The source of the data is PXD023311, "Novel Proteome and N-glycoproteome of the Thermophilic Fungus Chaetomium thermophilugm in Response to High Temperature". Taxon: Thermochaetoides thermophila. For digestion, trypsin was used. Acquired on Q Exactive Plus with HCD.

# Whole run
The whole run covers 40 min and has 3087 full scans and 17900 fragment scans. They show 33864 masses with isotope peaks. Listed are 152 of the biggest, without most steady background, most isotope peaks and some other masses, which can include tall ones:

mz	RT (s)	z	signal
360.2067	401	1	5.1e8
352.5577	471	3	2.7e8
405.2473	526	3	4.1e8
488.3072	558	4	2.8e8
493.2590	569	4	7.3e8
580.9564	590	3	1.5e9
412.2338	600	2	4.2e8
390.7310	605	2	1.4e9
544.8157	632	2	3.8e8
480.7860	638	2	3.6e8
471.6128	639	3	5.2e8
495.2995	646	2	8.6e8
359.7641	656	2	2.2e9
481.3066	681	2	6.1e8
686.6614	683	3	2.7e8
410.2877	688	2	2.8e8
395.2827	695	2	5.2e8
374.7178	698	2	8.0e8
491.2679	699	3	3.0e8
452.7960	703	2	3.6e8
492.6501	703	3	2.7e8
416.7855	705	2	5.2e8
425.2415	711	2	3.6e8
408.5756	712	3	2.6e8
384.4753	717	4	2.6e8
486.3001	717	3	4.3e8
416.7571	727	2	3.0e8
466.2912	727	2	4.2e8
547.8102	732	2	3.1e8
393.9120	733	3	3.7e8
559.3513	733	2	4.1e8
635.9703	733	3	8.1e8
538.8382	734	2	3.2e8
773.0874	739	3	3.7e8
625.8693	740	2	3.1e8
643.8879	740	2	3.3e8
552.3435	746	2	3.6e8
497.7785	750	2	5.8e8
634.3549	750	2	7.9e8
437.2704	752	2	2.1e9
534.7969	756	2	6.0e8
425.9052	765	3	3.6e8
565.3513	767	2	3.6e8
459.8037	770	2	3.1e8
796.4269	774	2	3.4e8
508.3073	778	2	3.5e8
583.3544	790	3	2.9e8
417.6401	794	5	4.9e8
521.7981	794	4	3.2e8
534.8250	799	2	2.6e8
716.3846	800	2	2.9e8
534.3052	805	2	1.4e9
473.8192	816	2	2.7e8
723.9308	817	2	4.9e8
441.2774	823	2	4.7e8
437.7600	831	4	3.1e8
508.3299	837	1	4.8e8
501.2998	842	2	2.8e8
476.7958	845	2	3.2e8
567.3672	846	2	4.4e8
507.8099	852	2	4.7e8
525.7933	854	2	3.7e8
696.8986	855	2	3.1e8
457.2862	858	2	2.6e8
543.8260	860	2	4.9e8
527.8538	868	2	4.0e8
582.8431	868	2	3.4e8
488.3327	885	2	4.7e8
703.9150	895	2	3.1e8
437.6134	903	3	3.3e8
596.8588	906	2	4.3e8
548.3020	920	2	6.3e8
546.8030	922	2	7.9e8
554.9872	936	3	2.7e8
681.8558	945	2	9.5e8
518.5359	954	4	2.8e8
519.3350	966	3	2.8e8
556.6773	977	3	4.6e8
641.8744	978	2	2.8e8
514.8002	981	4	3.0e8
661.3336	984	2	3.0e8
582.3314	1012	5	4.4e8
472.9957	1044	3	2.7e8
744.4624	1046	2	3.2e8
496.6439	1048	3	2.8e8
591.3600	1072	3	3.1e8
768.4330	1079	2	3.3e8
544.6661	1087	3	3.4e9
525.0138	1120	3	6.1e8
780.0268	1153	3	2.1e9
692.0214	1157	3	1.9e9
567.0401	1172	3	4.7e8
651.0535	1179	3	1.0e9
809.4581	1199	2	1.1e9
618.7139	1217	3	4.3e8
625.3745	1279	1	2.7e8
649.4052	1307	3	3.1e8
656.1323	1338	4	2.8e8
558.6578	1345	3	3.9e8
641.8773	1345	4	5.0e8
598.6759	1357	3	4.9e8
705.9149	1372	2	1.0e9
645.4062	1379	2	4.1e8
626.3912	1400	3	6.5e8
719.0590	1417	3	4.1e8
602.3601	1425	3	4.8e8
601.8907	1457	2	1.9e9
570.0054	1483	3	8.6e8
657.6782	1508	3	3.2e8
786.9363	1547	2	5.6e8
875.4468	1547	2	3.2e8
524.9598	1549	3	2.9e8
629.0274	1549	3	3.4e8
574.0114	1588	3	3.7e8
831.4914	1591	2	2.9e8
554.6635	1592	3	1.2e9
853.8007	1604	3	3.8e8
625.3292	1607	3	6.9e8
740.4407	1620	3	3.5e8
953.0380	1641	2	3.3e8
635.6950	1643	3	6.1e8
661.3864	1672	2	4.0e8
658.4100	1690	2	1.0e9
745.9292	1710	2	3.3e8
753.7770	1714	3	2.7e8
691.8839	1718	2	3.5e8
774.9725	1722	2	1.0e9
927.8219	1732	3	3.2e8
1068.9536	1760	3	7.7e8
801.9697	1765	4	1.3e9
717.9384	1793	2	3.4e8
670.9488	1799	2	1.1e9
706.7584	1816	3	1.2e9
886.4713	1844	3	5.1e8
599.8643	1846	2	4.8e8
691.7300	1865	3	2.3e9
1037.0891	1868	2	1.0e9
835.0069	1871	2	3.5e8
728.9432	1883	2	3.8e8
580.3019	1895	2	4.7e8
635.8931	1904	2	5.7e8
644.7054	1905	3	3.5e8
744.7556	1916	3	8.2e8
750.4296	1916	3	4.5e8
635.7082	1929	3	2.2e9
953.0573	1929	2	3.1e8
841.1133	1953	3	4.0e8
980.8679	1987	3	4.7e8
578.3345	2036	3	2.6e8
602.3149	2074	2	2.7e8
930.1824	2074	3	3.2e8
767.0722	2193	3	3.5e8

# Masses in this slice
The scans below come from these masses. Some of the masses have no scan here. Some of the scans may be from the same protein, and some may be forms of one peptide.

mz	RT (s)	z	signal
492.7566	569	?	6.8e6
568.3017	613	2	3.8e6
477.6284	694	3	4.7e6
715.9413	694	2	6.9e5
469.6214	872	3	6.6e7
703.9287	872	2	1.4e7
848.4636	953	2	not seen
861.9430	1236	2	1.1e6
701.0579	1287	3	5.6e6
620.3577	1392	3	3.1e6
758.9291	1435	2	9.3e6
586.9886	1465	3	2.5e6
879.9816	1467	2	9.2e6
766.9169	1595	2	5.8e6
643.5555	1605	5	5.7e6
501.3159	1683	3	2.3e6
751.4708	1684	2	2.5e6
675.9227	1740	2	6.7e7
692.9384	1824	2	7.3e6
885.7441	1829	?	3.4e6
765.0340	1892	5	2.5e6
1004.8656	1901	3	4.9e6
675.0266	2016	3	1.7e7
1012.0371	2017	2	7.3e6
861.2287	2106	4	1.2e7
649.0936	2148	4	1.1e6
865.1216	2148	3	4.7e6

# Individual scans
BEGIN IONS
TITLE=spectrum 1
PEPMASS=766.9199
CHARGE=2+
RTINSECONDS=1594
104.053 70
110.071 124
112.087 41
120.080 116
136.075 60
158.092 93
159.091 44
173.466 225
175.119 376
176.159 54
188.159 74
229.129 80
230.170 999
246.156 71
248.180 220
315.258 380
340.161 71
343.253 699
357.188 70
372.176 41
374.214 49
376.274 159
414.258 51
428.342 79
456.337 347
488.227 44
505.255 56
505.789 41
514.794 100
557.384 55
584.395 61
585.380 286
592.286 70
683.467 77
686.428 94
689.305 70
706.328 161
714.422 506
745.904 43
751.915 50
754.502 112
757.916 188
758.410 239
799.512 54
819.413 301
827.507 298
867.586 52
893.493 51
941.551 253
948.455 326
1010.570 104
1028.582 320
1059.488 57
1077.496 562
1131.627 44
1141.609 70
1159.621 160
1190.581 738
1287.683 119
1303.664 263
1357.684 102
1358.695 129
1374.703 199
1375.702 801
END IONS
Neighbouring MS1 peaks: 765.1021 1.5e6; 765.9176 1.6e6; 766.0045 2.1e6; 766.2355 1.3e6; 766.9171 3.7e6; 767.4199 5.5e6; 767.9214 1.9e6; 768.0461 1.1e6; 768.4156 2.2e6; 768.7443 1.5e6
Peak annotations: whole tag (230.17); y10 (1190.58); b1 (343.25); y9 (1077.50); b4 (714.42); a1 (315.26); y1 (175.12); b2 (456.34); y8 (948.46); b7 (1028.58); y7 (819.41); b5 (827.51); b3 (585.38); b6 (941.55); precursor-NH3²⁺ (758.41); precursor-H2O²⁺ (757.92); y6 (706.33); b8 (1159.62); b9 (1287.68); b7-H2O (1010.57); a4 (686.43); y1-NH3 (158.09); y2-NH3 (229.13); a2 (428.34); y2 (246.16); imm(M) (104.05); y6-NH3 (689.31); y5 (592.29); b8-H2O (1141.61); y3-NH3 (357.19); y9-H2O (1059.49); y4 (505.26); a3 (557.38); a5 (799.51); y3 (374.21); y4-NH3 (488.23); a8 (1131.63); imm(R-NH3) (112.09); IEE internal (372.18)
Plausible peptides:
1) [TMT6plex]-LIEEINSMQAR (99%)
From: Putative specific RNA polymerase II transcription factor (CTHT_0041170, G0SA66, Chaetomium thermophilum)

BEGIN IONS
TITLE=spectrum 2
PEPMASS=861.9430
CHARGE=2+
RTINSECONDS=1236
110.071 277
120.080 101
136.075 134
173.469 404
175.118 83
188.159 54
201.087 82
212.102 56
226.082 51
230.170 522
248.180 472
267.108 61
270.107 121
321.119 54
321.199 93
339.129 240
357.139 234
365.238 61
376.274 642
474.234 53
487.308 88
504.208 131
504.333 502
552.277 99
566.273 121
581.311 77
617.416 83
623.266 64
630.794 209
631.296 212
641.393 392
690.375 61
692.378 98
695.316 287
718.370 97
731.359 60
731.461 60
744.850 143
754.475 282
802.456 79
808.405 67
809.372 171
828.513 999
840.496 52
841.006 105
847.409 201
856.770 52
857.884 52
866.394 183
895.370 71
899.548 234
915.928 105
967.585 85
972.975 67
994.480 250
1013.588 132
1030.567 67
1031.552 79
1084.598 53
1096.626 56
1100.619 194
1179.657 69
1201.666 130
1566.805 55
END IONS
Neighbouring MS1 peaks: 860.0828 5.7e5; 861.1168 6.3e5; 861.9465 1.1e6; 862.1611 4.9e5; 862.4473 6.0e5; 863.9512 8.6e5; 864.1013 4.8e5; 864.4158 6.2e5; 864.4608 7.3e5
Peak annotations: y5 (828.51); y1 (376.27); whole tag (230.17); y2 (504.33); y6 (899.55); b4-H2O (357.14); y8 (1100.62); y7 (1013.59); b5-H2O (504.21); y9 (1201.67); b3-H2O (270.11); imm(F) (120.08); y2-NH3 (487.31); y3 (617.42); b2 (201.09); b9 (895.37); b6 (623.27); y4 (731.46)
Plausible peptides:
1) [Acetyl]-ASSSFTSNAPNLQK[TMT6plex] (99%)
From: Glutamine synthetase (CTHT_0003770, G0RZQ2, Chaetomium thermophilum)

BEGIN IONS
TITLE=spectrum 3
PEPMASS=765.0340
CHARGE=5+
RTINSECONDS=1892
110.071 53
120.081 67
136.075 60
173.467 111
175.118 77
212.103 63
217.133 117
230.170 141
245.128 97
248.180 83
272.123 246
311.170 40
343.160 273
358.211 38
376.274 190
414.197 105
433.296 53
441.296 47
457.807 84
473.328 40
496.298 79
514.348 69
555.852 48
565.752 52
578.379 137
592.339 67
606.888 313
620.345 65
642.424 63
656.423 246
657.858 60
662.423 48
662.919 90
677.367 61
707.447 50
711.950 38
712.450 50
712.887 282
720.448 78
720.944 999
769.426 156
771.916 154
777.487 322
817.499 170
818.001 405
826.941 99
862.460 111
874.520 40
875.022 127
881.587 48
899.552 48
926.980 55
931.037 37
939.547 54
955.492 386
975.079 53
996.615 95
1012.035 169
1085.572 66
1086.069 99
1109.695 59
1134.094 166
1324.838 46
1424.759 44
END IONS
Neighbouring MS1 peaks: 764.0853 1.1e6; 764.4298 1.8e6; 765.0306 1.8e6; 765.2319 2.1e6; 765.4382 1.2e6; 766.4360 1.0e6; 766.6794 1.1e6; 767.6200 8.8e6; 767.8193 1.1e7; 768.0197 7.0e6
Peak annotations: b9²⁺ (720.94); b11-NH3²⁺ M+1 (818.00); y15²⁺ (955.49); b10²⁺ (777.49); b7²⁺ (606.89); y10²⁺ (712.89); b8²⁺ (656.42); b11-NH3²⁺ (817.50); y16²⁺ (1012.04); y18²⁺ (1134.09); y11²⁺ (769.43); whole tag (230.17); b6²⁺ (578.38); PF-CO internal (217.13); y13²⁺ (862.46); QGVE internal (414.20); y12²⁺ (826.94); y17²⁺ M+1 (1086.07); PF internal (245.13); b4²⁺ (457.81); y4 (496.30); y1 (175.12); b5²⁺ (514.35); imm(F) (120.08); y17²⁺ (1085.57); y14²⁺ (926.98); imm(H) (110.07); b12²⁺ (899.55); y10 (1424.76); IPF internal (358.21)
Plausible peptides:
1) [TMT6plex]-DK[TMT6plex]LVIQGVEIPFLGEADIPK[TMT6plex]ETEDAIHR as its M+1 isotope (99%)
From: DNA damage-inducible protein 1 (CTHT_0029630, G0S8E8, Chaetomium thermophilum)

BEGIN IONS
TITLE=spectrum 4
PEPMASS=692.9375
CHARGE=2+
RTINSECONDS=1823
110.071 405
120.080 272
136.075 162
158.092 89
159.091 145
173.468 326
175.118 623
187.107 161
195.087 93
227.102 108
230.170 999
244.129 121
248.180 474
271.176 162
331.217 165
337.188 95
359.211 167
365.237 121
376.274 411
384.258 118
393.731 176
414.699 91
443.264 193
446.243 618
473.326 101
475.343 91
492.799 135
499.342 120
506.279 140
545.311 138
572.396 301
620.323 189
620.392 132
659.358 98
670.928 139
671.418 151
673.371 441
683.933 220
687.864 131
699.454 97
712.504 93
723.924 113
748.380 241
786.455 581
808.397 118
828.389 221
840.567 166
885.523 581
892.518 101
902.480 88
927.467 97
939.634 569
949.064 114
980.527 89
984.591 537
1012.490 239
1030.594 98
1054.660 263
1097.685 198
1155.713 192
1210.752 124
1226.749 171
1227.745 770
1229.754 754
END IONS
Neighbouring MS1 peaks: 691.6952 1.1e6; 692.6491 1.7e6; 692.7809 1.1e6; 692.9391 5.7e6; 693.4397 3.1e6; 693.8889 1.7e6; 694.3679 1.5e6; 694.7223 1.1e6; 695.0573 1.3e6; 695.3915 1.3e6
Peak annotations: whole tag (230.17); y1 (175.12); b2 (446.24); b5 (786.46); b6 (885.52); y8 (939.63); b7 (984.59); b4 (673.37); y9 (1054.66); precursor-H2O²⁺ (683.93); b8 (1097.69); y7 (840.57); b1 (331.22); y2-NH3 (271.18); b3 (545.31); b9 (1210.75); y3-NH3 (384.26); y6 (712.50); y1-NH3 (158.09)
Plausible peptides:
1) [TMT6plex]-TDVQLVVLLR (99%)
From: Altered inheritance of mitochondria protein 41 (AIM41, G0S860, Chaetomium thermophilum)

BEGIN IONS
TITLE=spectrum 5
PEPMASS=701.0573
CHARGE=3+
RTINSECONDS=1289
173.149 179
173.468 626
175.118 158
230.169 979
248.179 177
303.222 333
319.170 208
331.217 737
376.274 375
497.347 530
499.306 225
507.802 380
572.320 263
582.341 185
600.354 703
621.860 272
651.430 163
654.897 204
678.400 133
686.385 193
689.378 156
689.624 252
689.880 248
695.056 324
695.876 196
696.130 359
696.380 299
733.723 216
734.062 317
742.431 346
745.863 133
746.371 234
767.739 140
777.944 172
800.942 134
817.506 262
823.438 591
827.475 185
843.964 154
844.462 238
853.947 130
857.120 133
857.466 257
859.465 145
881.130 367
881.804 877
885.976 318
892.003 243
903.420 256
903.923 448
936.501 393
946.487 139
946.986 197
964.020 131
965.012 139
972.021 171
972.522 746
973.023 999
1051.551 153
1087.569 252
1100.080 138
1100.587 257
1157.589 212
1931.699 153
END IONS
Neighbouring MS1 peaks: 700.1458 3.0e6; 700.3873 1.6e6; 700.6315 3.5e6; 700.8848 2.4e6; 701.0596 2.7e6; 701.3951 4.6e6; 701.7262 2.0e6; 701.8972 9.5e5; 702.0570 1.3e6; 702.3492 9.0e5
Peak annotations: whole tag (230.17); b1 (331.22); b6²⁺ (507.80); b10²⁺ (742.43); a1 (303.22); precursor-H2O³⁺ (695.06); y15²⁺ (885.98); b8²⁺ (621.86); b7²⁺ (572.32); y14²⁺ (857.47); y10 (1087.57); b13²⁺ (892.00); y7 (746.37); y3 (319.17); b12²⁺ (827.48); b11²⁺ (777.94); y1 (175.12); y8 (859.47); b9²⁺ (678.40); b15²⁺ (964.02)
Plausible peptides:
1) [TMT6plex]-TGPGK[TMT6plex]DEVLQAVEGSR (99%)
From: G domain-containing protein (CTHT_0071850, G0SFR6, Chaetomium thermophilum)

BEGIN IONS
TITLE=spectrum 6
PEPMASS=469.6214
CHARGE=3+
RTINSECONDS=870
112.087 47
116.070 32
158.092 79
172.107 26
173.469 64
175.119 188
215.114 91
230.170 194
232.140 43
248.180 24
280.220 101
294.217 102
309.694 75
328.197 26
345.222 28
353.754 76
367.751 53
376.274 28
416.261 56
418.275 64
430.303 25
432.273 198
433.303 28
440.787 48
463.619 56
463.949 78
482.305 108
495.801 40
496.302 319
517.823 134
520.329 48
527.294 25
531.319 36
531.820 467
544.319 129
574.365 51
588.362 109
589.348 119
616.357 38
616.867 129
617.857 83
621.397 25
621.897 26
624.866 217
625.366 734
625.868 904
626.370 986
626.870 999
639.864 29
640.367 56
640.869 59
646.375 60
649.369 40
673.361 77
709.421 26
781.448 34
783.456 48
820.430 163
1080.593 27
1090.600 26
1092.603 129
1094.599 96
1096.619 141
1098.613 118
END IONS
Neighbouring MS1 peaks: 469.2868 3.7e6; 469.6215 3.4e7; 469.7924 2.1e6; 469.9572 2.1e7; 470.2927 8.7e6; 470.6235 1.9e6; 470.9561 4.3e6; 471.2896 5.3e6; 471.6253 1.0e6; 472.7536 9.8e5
Peak annotations: b5²⁺ (531.82); b4²⁺ (496.30); b3²⁺ (432.27); whole tag (230.17); y1 (175.12); y7 (820.43); y5 (544.32); b7²⁺ (616.87); b6²⁺ (588.36); b1²⁺ (294.22); y2-NH3 (215.11); y1-NH3 (158.09); precursor-NH3³⁺ (463.95); y6 (673.36); y4 (416.26); precursor-H2O³⁺ (463.62); b2²⁺ (367.75); imm(R-NH3) (112.09); y2 (232.14); y3 (345.22); y3-NH3 (328.20); y5-NH3 (527.29)
Plausible peptides:
1) [TMT6plex]-K[TMT6plex]FEQAIGR (99%)
From: G domain-containing protein (CTHT_0071850, G0SFR6, Chaetomium thermophilum)

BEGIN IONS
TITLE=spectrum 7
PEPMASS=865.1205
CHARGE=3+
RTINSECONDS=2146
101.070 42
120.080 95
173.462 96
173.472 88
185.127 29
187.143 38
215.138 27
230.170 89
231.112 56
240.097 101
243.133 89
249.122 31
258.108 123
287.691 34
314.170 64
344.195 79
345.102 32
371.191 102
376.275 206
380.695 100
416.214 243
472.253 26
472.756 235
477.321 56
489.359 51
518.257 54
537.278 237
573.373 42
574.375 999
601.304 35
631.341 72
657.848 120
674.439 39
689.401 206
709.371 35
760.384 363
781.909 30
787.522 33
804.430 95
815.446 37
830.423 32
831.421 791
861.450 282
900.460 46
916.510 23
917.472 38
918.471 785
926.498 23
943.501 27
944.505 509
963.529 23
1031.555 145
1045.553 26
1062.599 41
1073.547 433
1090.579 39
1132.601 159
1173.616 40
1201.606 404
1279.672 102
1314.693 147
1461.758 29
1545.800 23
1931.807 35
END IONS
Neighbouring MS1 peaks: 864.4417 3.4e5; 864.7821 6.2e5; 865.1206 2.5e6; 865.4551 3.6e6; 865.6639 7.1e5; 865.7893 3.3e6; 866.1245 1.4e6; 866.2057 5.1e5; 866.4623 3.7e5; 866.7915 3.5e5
Peak annotations: y3 (574.38); b5 (831.42); y7 (918.47); b6 (944.51); b7 (1073.55); b8 (1201.61); b4 (760.38); y6 (861.45); y1 (376.28); y4 (689.40); y9 (1132.60); b9 (1314.69); y8 (1031.56); EQ internal (258.11); QLE internal (371.19); y10 (1279.67); EQ-H2O internal (240.10); y5 (804.43); imm(F) (120.08); LE internal (243.13); whole tag (230.17); b3 (631.34); LEA internal (314.17); FT-H2O internal (231.11); y2 (477.32); b2 (518.26); y7-H2O (900.46); imm(Q) (101.07); a8 (1173.62); TL-CO internal (187.14); y3²⁺ (287.69); GGDD internal (345.10); FT internal (249.12); b10 (1461.76); AL internal (185.13); TL internal (215.14); a7 (1045.55); a6 (916.51); b6-H2O (926.50)
Plausible peptides:
1) [TMT6plex]-C[Carbamidomethyl]QLEALEQLFTLGGDDPTK[TMT6plex] (99%)
From: NmrA-like domain-containing protein (CTHT_0062230, G0SE31, Chaetomium thermophilum)

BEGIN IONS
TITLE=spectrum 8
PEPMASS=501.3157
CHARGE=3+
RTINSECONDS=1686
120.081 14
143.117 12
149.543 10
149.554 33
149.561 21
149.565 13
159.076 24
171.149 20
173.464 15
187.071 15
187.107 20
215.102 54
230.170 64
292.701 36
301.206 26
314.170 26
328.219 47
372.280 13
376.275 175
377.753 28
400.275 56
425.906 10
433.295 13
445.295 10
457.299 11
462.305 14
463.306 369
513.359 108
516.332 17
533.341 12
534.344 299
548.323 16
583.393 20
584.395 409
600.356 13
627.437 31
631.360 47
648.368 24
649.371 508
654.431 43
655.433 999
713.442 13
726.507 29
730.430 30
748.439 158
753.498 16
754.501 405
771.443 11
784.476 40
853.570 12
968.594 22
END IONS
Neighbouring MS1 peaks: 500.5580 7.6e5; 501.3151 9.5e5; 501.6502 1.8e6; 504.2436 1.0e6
Peak annotations: b5 (655.43); y4 (649.37); b4 (584.40); b6 (754.50); y2 (463.31); y3 (534.34); y1 (376.28); y5 (748.44); b3 (513.36); whole tag (230.17); b2 (400.28); VN[Deamidated] internal (215.10); y4-H2O (631.36); a5 (627.44); y5-H2O (730.43); a6 (726.51); VVN[Deamidated] internal (314.17); b1 (301.21); AS internal (159.08); b8 (968.59); VN[Deamidated]-CO internal (187.11); y3-H2O (516.33); N[Deamidated]A internal (187.07); a2 (372.28); b7 (853.57); y2-H2O (445.30)
Plausible peptides:
1) [TMT6plex]-AVLAAVVN[Deamidated]ASK[TMT6plex] (99%)
From: Altered inheritance of mitochondria protein 41 (AIM41, G0S860, Chaetomium thermophilum)

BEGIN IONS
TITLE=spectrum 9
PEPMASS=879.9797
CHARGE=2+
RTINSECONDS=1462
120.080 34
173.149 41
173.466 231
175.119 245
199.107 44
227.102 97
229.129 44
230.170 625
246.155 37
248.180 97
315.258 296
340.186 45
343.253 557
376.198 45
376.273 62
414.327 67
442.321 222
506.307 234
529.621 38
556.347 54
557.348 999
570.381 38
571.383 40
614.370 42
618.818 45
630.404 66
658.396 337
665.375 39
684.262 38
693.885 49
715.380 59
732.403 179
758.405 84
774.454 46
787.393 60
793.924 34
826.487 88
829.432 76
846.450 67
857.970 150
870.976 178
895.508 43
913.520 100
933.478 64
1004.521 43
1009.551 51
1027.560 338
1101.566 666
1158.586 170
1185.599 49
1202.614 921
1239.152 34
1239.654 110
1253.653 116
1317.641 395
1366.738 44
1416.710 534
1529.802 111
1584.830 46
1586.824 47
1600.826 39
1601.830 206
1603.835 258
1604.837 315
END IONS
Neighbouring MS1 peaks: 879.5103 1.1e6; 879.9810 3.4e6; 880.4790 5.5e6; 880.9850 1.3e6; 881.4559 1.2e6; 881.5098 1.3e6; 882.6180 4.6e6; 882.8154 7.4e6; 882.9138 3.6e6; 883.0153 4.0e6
Peak annotations: b3 (557.35); y11 (1202.61); y10 (1101.57); whole tag (230.17); b1 (343.25); y13 (1416.71); y12 (1317.64); b8 (1027.56); b4 (658.40); a1 (315.26); y1 (175.12); y4 (506.31); b2 (442.32); y6 (732.40); precursor-H2O²⁺ (870.98); b10 (1253.65); b7 (913.52); PE internal (227.10); b6 (826.49); a2 (414.33); y7 (846.45); a4 (630.40); y8 (933.48); y6-NH3 (715.38); b8-H2O (1009.55); b13 (1584.83); PEL internal (340.19); y3-NH3 (376.20); TP internal (199.11); y2-NH3 (229.13); b11 (1366.74); y9 (1004.52); b7-H2O (895.51); y2 (246.16); imm(F) (120.08)
Plausible peptides:
1) [TMT6plex]-IVDTPASNPELFAR (99%)
From: Putative chromatin structure-remodeling complex protein (CTHT_0044130, G0S909, Chaetomium thermophilum)

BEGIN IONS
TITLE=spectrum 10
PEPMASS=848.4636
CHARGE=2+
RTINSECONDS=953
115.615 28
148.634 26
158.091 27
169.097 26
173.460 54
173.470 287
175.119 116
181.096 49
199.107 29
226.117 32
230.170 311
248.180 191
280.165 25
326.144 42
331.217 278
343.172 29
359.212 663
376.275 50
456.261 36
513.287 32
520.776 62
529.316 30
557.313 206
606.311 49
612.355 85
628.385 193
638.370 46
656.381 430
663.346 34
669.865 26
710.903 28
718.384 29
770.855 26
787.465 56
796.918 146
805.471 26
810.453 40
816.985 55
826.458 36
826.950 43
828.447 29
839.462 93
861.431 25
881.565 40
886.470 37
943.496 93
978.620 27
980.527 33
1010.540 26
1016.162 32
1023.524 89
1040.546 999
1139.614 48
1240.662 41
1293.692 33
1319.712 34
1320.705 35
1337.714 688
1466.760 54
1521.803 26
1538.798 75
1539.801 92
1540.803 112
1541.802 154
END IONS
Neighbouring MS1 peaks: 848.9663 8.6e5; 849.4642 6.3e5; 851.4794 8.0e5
Peak annotations: y11 (1040.55); y14 (1337.71); b1 (359.21); b4 (656.38); whole tag (230.17); a1 (331.22); b3 (557.31); a4 (628.39); y1 (175.12); y10 (943.50); precursor-H2O²⁺ (839.46); y11-NH3 (1023.52); y11²⁺ (520.78); PT-H2O internal (181.10); y12 (1139.61); b4-H2O (638.37); y13 (1240.66); b6 (810.45); y9 (886.47); b2 (456.26); y14-H2O M+1 (1320.71); y14-H2O (1319.71); GPA internal (226.12); a3 (529.32); y3-NH3 (343.17); y7 (718.38); PT internal (199.11); y1-NH3 (158.09); b14 (1521.80); PA internal (169.10)
Plausible peptides:
1) [TMT6plex]-EPTVPGPAGTSIGQR (99%)
From: DNA damage-inducible protein 1 (CTHT_0029630, G0S8E8, Chaetomium thermophilum)

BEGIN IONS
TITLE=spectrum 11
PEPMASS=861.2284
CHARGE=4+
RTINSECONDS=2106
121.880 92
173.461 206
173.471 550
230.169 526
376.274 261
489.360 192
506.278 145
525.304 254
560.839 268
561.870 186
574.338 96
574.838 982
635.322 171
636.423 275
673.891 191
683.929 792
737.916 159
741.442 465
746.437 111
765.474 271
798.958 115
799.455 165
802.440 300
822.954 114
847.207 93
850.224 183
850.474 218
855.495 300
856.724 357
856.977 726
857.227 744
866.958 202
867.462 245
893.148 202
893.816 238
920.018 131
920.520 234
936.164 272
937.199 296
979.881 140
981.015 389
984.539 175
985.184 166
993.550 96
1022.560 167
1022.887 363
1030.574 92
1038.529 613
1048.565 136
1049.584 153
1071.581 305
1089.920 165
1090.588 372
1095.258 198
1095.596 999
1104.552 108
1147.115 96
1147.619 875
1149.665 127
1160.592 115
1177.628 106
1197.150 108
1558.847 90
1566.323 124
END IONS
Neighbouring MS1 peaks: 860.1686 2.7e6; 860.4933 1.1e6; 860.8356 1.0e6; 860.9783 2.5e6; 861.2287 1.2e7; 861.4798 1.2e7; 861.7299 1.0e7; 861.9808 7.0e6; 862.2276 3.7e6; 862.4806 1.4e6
Peak annotations: b6²⁺ (574.84); y15²⁺ (1147.62); y7²⁺ (683.93); precursor-NH3⁴⁺ M+1 (857.23); precursor-NH3⁴⁺ (856.98); b14²⁺ (1038.53); whole tag (230.17); y8²⁺ (741.44); b13²⁺ (981.02); y14-NH3²⁺ (1090.59); b20³⁺ (1022.89); precursor-H2O⁴⁺ (856.72); y10²⁺ (855.50); b10²⁺ (802.44); y3 (636.42); b18³⁺ (936.16); y4 (765.47); y1 (376.27); b5²⁺ (525.30); b11²⁺ M+1 (867.46); y11²⁺ M+1 (920.52); b11²⁺ (866.96); b17³⁺ (893.15); y2 (489.36); b8²⁺ (673.89); y5²⁺ (561.87); y12²⁺ (984.54); b3 (635.32); y20³⁺ (1022.56); b19³⁺ (985.18); y9²⁺ M+1 (799.46); b9²⁺ (737.92); b2 (506.28); y13²⁺ (1048.57); y11²⁺ (920.02); b16²⁺ (1160.59); y9²⁺ (798.96); y16²⁺ (1197.15)
Plausible peptides:
1) [TMT6plex]-FEEGK[TMT6plex]VPTQEEIDDMLK[TMT6plex]EFLK[TMT6plex] (99%)
From: Heat shock protein 70-like protein (CTHT_0015230, G0S1X9, Chaetomium thermophilum)

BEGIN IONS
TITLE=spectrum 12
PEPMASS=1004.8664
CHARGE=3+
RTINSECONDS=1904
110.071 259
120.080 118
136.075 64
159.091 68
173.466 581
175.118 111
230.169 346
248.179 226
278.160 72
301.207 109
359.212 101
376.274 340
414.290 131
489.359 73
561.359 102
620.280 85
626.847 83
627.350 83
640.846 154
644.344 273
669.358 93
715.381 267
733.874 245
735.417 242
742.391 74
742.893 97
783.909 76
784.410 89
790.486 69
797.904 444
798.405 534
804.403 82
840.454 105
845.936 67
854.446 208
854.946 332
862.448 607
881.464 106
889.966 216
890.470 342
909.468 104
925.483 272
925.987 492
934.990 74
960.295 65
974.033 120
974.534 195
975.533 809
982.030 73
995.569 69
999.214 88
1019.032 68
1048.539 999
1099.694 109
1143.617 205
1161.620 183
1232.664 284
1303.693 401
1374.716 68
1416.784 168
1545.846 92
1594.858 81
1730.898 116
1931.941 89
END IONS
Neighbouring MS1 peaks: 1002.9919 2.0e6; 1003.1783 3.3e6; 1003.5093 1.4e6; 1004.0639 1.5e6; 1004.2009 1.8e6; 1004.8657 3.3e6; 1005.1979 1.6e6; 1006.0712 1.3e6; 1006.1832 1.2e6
Peak annotations: y9 (1048.54); b7 (975.53); b6 (862.45); b13²⁺ M+1 (798.41); b16²⁺ M+1 (925.99); b13²⁺ (797.90); y12 (1303.69); whole tag (230.17); b15²⁺ M+1 (890.47); b14²⁺ M+1 (854.95); y11 (1232.66); b4 (644.34); b16²⁺ (925.48); b5 (715.38); imm(H) (110.07); b12²⁺ (733.87); y6 (735.42); b15²⁺ (889.97); b14²⁺ (854.45); b9 (1143.62); y10 (1161.62); y13 (1416.78); b10²⁺ (640.85); imm(F) (120.08); y16 (1730.90); y1 (175.12); b1 (359.21); b11²⁺ (669.36); PAHGEQ internal (620.28); b17²⁺ (982.03); b14-NH3²⁺ (845.94)
Plausible peptides:
1) [TMT6plex]-EAVDAFLPAHGEQLAAIPTDVNFVTR as its M+2 isotope (99%)
From: Nucleoporin NUP49 (NUP49, G0S4X2, Chaetomium thermophilum)

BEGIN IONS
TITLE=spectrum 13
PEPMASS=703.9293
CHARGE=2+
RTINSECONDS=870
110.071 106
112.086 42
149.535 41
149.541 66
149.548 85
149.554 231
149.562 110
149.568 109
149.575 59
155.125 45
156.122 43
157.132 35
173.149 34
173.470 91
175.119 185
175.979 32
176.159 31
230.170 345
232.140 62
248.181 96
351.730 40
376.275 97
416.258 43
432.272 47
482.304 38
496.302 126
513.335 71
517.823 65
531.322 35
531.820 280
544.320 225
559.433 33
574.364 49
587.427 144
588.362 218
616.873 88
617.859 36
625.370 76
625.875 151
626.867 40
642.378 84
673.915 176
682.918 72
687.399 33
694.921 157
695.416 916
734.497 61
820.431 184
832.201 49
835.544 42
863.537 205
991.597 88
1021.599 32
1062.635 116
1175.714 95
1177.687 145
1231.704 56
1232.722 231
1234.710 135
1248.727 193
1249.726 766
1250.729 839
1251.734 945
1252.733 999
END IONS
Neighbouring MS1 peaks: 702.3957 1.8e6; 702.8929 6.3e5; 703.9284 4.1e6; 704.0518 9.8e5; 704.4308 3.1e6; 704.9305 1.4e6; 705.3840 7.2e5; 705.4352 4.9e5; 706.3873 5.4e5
Same neutral mass as scan 6, at another charge and at about the same time. Recurring here: that scan's b5²⁺, b6²⁺, b7²⁺, y1, y2, y4, y5 and y7.
Peak annotations: precursor-NH3²⁺ (695.42); whole tag (230.17); b5²⁺ (531.82); y5 (544.32); b6²⁺ (588.36); b3 (863.54); y1 (175.12); y7 (820.43); precursor-H2O²⁺ (694.92); b1 (587.43); b4²⁺ (496.30); b5 (1062.64); b6 (1175.71); b7²⁺ (616.87); b4 (991.60); y2 (232.14); b2 (734.50); y4 (416.26); a3 (835.54); imm(R-NH3) (112.09); a1 (559.43)
Plausible peptides:
1) [TMT6plex]-K[TMT6plex]FEQAIGR (99%)
From: G domain-containing protein (CTHT_0071850, G0SFR6, Chaetomium thermophilum)

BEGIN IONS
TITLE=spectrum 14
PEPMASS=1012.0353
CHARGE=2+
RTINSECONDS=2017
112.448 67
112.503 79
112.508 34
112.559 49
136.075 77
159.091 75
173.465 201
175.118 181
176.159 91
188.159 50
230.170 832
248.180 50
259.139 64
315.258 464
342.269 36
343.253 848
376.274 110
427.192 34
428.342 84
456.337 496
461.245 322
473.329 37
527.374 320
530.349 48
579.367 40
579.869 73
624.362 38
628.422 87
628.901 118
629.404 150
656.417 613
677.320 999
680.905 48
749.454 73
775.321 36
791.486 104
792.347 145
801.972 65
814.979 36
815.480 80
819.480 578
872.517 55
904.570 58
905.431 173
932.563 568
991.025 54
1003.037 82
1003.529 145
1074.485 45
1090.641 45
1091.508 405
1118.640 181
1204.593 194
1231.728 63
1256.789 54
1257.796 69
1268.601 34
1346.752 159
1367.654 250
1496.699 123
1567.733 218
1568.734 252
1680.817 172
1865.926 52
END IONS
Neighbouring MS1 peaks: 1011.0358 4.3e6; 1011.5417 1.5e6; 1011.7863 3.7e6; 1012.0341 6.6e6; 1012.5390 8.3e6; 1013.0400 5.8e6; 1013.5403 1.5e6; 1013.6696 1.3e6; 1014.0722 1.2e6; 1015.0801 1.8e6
Peak annotations: y6 (677.32); b1 (343.25); whole tag (230.17); b4 (656.42); b5 (819.48); b6 (932.56); b2 (456.34); a1 (315.26); y9 (1091.51); y4 (461.25); b3 (527.37); y13 M+1 (1568.73); y11 (1367.65); y13 (1567.73); y10 (1204.59); y1 (175.12); b7 (1118.64); y8 (905.43); y14 (1680.82); b9 (1346.75); y7 (792.35); precursor-NH3²⁺ (1003.53); y12 (1496.70); a5 (791.49); a4 (628.42); a2 (428.34); precursor-H2O²⁺ (1003.04); imm(Y) (136.08); imm(W) (159.09); y2-NH3 (259.14); b8 (1231.73); a6 (904.57); y9-NH3 (1074.49); a7 (1090.64); y7-NH3 (775.32)
Plausible peptides:
1) [TMT6plex]-IIAEYIWIDSEGQTR (99%)
From: Glutamine synthetase (CTHT_0003770, G0RZQ2, Chaetomium thermophilum)

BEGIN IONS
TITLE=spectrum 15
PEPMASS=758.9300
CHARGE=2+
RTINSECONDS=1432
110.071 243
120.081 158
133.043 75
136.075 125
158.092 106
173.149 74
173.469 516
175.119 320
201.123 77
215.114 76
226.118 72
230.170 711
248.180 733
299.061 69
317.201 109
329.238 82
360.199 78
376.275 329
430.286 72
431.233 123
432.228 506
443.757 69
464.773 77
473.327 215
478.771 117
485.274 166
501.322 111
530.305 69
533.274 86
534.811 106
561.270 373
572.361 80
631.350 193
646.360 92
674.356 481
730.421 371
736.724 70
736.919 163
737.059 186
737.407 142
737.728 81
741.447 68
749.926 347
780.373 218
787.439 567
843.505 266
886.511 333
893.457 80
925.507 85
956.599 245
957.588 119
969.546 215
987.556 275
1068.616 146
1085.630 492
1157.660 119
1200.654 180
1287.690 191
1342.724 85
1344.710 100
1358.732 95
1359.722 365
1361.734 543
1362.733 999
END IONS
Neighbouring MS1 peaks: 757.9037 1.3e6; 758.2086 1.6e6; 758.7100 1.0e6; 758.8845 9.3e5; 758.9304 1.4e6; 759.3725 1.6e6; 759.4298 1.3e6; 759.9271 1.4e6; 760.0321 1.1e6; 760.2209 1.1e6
Peak annotations: whole tag (230.17); b5 (787.44); b2 (432.23); y11 (1085.63); b4 (674.36); b3 (561.27); y8 (730.42); precursor-H2O²⁺ (749.93); b6 (886.51); y1 (175.12); b7 (987.56); y9 (843.51); b7-H2O (969.55); y7 (631.35); y12 (1200.65); b8-H2O (1068.62); y5 (431.23); b9 (1157.66); b1 (317.20); y1-NH3 (158.09); y11-NH3²⁺ (534.81); a4 (646.36); a3 (533.27); y4 (360.20); VT internal (201.12); y2-NH3 (215.11); y6 (530.31)
Plausible peptides:
1) [TMT6plex]-SDELIVTVAGAGR (99%)
From: Protein arginine N-methyltransferase (CTHT_0005770, G0RY83, Chaetomium thermophilum)

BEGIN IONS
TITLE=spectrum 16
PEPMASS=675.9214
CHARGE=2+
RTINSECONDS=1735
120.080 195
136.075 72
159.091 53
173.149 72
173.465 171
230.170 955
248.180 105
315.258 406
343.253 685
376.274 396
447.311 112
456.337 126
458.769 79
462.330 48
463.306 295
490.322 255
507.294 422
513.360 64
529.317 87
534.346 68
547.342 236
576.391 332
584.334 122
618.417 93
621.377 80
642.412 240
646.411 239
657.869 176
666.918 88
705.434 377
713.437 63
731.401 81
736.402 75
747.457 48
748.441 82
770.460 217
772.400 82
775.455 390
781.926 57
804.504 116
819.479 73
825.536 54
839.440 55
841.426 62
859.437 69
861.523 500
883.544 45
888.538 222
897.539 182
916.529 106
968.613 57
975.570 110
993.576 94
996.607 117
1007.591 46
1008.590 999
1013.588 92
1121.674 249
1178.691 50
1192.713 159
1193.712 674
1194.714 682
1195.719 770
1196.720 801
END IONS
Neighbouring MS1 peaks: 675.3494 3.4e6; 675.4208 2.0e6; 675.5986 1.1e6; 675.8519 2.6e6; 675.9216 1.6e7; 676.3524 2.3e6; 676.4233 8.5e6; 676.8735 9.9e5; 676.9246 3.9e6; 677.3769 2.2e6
Peak annotations: y7 (1008.59); whole tag (230.17); b1 (343.25); y6 (861.52); a1 (315.26); y1 (376.27); b5 (775.46); y4 (705.43); y3 (576.39); y2 (463.31); b2 (490.32); b4 (646.41); b3 (547.34); b6 (888.54); imm(F) (120.08); y5 (804.50); b7 (975.57); a4 (618.42); precursor-H2O²⁺ (666.92); a5 (747.46); a2 (462.33)
Plausible peptides:
1) [TMT6plex]-IFGVELSK[TMT6plex] (99%)
From: G domain-containing protein (CTHT_0071850, G0SFR6, Chaetomium thermophilum)

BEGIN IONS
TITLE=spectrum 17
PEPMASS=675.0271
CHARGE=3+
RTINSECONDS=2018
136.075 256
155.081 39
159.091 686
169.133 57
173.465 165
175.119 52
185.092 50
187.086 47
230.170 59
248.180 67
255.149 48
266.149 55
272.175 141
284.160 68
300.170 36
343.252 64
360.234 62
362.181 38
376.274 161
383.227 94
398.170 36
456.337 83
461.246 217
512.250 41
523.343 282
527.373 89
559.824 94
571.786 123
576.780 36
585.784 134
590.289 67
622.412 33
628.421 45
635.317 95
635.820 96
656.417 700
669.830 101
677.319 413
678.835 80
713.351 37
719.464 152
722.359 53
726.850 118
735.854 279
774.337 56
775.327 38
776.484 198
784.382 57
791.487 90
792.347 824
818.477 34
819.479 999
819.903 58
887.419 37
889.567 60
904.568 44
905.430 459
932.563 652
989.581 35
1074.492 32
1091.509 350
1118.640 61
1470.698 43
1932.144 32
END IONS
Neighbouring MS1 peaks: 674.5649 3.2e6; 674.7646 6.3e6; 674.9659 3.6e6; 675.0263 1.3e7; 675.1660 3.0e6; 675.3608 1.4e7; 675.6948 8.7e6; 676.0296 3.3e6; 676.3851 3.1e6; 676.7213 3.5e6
The same neutral mass as scan 14, at another charge and at about the same time. The peaks in common include that scan's b6, b7, y1, y4, y6, y7, y8 and y9.
Peak annotations: b5 (819.48); y7 (792.35); b4 (656.42); imm(W) (159.09); b6 (932.56); y8 (905.43); y6 (677.32); y9 (1091.51); imm(Y) (136.08); y4 (461.25); IW-CO internal (272.18); a5 (791.49); b3 (527.37); b2 (456.34); y5 (590.29); b1 (343.25); b7 (1118.64); whole tag (230.17); y7-H2O (774.34); y1 (175.12); a4 (628.42); a6 (904.57); y7-NH3 (775.33); y8-H2O (887.42); IW internal (300.17); y9-NH3 (1074.49)
Plausible peptides:
1) [TMT6plex]-IIAEYIWIDSEGQTR (99%)
From: Glutamine synthetase (CTHT_0003770, G0RZQ2, Chaetomium thermophilum)

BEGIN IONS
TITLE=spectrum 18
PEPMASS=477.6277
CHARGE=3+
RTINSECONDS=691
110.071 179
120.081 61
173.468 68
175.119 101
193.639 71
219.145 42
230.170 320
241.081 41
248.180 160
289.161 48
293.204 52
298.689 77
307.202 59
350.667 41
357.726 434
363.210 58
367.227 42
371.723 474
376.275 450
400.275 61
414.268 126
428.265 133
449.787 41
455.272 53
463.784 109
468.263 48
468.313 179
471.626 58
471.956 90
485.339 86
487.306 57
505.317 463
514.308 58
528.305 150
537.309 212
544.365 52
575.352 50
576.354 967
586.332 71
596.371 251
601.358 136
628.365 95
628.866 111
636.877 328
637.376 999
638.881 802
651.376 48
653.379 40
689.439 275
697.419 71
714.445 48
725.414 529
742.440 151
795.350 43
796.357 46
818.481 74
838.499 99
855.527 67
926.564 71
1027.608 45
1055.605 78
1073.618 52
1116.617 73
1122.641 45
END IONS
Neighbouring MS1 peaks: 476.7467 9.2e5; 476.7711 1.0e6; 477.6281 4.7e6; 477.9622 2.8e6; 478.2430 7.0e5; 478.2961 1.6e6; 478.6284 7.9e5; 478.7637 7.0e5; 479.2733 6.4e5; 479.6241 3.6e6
Peak annotations: y3 (576.35); b4-NH3 (725.41); b4²⁺ (371.72); y2 (505.32); y1 (376.28); whole tag (230.17); y4 (689.44); b3-NH3 (596.37); b2-NH3 (468.31); b4 (742.44); b7²⁺ (528.31); b5²⁺ (428.27); b6²⁺ (463.78); b5-NH3 (838.50); precursor-NH3³⁺ (471.96); b2 (485.34); b7 (1055.61); b3-NH3²⁺ (298.69); y5 (818.48); b1²⁺ (193.64); b6 (926.56); b5 (855.53); b3²⁺ (307.20); b4-NH3²⁺ (363.21); precursor-H2O³⁺ (471.63); y2-H2O (487.31); b6-NH3²⁺ (455.27); a4 (714.45); a7 (1027.61)
Plausible peptides:
1) [TMT6plex]-RVQEIAEK[TMT6plex] (99%)
From: Putative aryl-alcohol protein (CTHT_0046570, G0S9N9, Chaetomium thermophilum)

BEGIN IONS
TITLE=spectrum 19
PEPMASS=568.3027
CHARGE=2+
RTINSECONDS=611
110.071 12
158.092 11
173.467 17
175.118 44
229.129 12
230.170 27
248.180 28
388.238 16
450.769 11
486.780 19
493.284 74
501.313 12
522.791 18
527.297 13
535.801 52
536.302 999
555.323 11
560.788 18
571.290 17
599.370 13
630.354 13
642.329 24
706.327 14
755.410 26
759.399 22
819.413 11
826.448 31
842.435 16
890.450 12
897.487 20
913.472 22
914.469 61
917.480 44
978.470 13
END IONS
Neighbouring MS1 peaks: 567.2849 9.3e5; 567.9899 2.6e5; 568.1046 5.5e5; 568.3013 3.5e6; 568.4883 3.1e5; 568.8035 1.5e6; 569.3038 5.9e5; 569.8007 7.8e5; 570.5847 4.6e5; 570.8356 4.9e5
Peak annotations: precursor-CH4SO²⁺ (536.30); y1 (175.12); b6-CH4SO (826.45); whole tag (230.17); b5-CH4SO (755.41); b4-CH4SO (642.33); y7 (759.40); b7-CH4SO (897.49); b3-CH4SO (571.29); b4 (706.33); y6 (630.35); y5 (501.31); b6 (890.45); y2-NH3 (229.13); b5 (819.41); y1-NH3 (158.09)
Plausible peptides:
1) [TMT6plex]-M[Oxidation]EEALAAR (90%)
From: Putative aryl-alcohol protein (CTHT_0046570, G0S9N9, Chaetomium thermophilum)

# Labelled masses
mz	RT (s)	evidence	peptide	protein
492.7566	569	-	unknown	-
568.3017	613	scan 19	[TMT6plex]-M[Oxidation]EEALAAR	Putative aryl-alcohol protein (G0S9N9)
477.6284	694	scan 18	[TMT6plex]-RVQEIAEK[TMT6plex]	Putative aryl-alcohol protein (G0S9N9)
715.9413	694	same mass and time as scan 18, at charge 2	[TMT6plex]-RVQEIAEK[TMT6plex]	Putative aryl-alcohol protein (G0S9N9)
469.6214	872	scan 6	[TMT6plex]-K[TMT6plex]FEQAIGR	G domain-containing protein (G0SFR6)
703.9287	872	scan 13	[TMT6plex]-K[TMT6plex]FEQAIGR	G domain-containing protein (G0SFR6)
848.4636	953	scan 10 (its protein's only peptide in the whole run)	[TMT6plex]-EPTVPGPAGTSIGQR	DNA damage-inducible protein 1 (G0S8E8) (rests on one peptide)
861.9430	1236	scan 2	[Acetyl]-ASSSFTSNAPNLQK[TMT6plex]	Glutamine synthetase (G0RZQ2)
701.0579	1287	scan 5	[TMT6plex]-TGPGK[TMT6plex]DEVLQAVEGSR	G domain-containing protein (G0SFR6)
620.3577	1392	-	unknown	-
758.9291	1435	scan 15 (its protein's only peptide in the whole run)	[TMT6plex]-SDELIVTVAGAGR	Protein arginine N-methyltransferase (G0RY83) (rests on one peptide)
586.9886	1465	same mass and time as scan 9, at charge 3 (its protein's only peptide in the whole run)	[TMT6plex]-IVDTPASNPELFAR	Putative chromatin structure-remodeling complex protein (G0S909) (rests on one peptide)
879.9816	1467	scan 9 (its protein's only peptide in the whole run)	[TMT6plex]-IVDTPASNPELFAR	Putative chromatin structure-remodeling complex protein (G0S909) (rests on one peptide)
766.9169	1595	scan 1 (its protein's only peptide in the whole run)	[TMT6plex]-LIEEINSMQAR	Putative specific RNA polymerase II transcription factor (G0SA66) (rests on one peptide)
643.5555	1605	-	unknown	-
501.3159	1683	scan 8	[TMT6plex]-AVLAAVVN[Deamidated]ASK[TMT6plex]	AIM41
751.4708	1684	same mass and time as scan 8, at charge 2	[TMT6plex]-AVLAAVVN[Deamidated]ASK[TMT6plex]	AIM41
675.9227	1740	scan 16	[TMT6plex]-IFGVELSK[TMT6plex]	G domain-containing protein (G0SFR6)
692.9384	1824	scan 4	[TMT6plex]-TDVQLVVLLR	AIM41
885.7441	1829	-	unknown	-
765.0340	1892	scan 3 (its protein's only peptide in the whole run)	[TMT6plex]-DK[TMT6plex]LVIQGVEIPFLGEADIPK[TMT6plex]ETEDAIHR as its M+1 isotope	DNA damage-inducible protein 1 (G0S8E8) (rests on one peptide)
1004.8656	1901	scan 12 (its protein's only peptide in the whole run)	[TMT6plex]-EAVDAFLPAHGEQLAAIPTDVNFVTR as its M+2 isotope	NUP49 (rests on one peptide)
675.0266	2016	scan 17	[TMT6plex]-IIAEYIWIDSEGQTR	Glutamine synthetase (G0RZQ2)
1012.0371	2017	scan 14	[TMT6plex]-IIAEYIWIDSEGQTR	Glutamine synthetase (G0RZQ2)
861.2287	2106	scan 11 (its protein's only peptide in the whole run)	[TMT6plex]-FEEGK[TMT6plex]VPTQEEIDDMLK[TMT6plex]EFLK[TMT6plex]	Heat shock protein 70-like protein (G0S1X9) (rests on one peptide)
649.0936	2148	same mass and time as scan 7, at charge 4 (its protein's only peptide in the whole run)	[TMT6plex]-C[Carbamidomethyl]QLEALEQLFTLGGDDPTK[TMT6plex]	NmrA-like domain-containing protein (G0SE31) (rests on one peptide)
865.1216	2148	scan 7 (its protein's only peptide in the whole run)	[TMT6plex]-C[Carbamidomethyl]QLEALEQLFTLGGDDPTK[TMT6plex]	NmrA-like domain-containing protein (G0SE31) (rests on one peptide)

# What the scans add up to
- Scans 2, 14 and 17: 2 peptides of Glutamine synthetase (CTHT_0003770, G0RZQ2, Chaetomium thermophilum). These scans cover residues 2-15 and 25-39 of its 360 residues.
- Scans 3 and 10: 2 peptides of DNA damage-inducible protein 1 (CTHT_0029630, G0S8E8, Chaetomium thermophilum). These scans cover residues 401-443 of its 507 residues.
- Scans 4 and 8: 2 peptides of Altered inheritance of mitochondria protein 41 (AIM41, G0S860, Chaetomium thermophilum). These scans cover residues 73-83 and 90-99 of its 347 residues.
- Scans 5, 6, 13 and 16: 3 peptides of G domain-containing protein (CTHT_0071850, G0SFR6, Chaetomium thermophilum). These scans cover residues 44-51, 193-200 and 424-439 of its 521 residues.
- Scans 18 and 19: 2 peptides of Putative aryl-alcohol protein (CTHT_0046570, G0S9N9, Chaetomium thermophilum). These scans cover residues 291-298 and 328-335 of its 360 residues.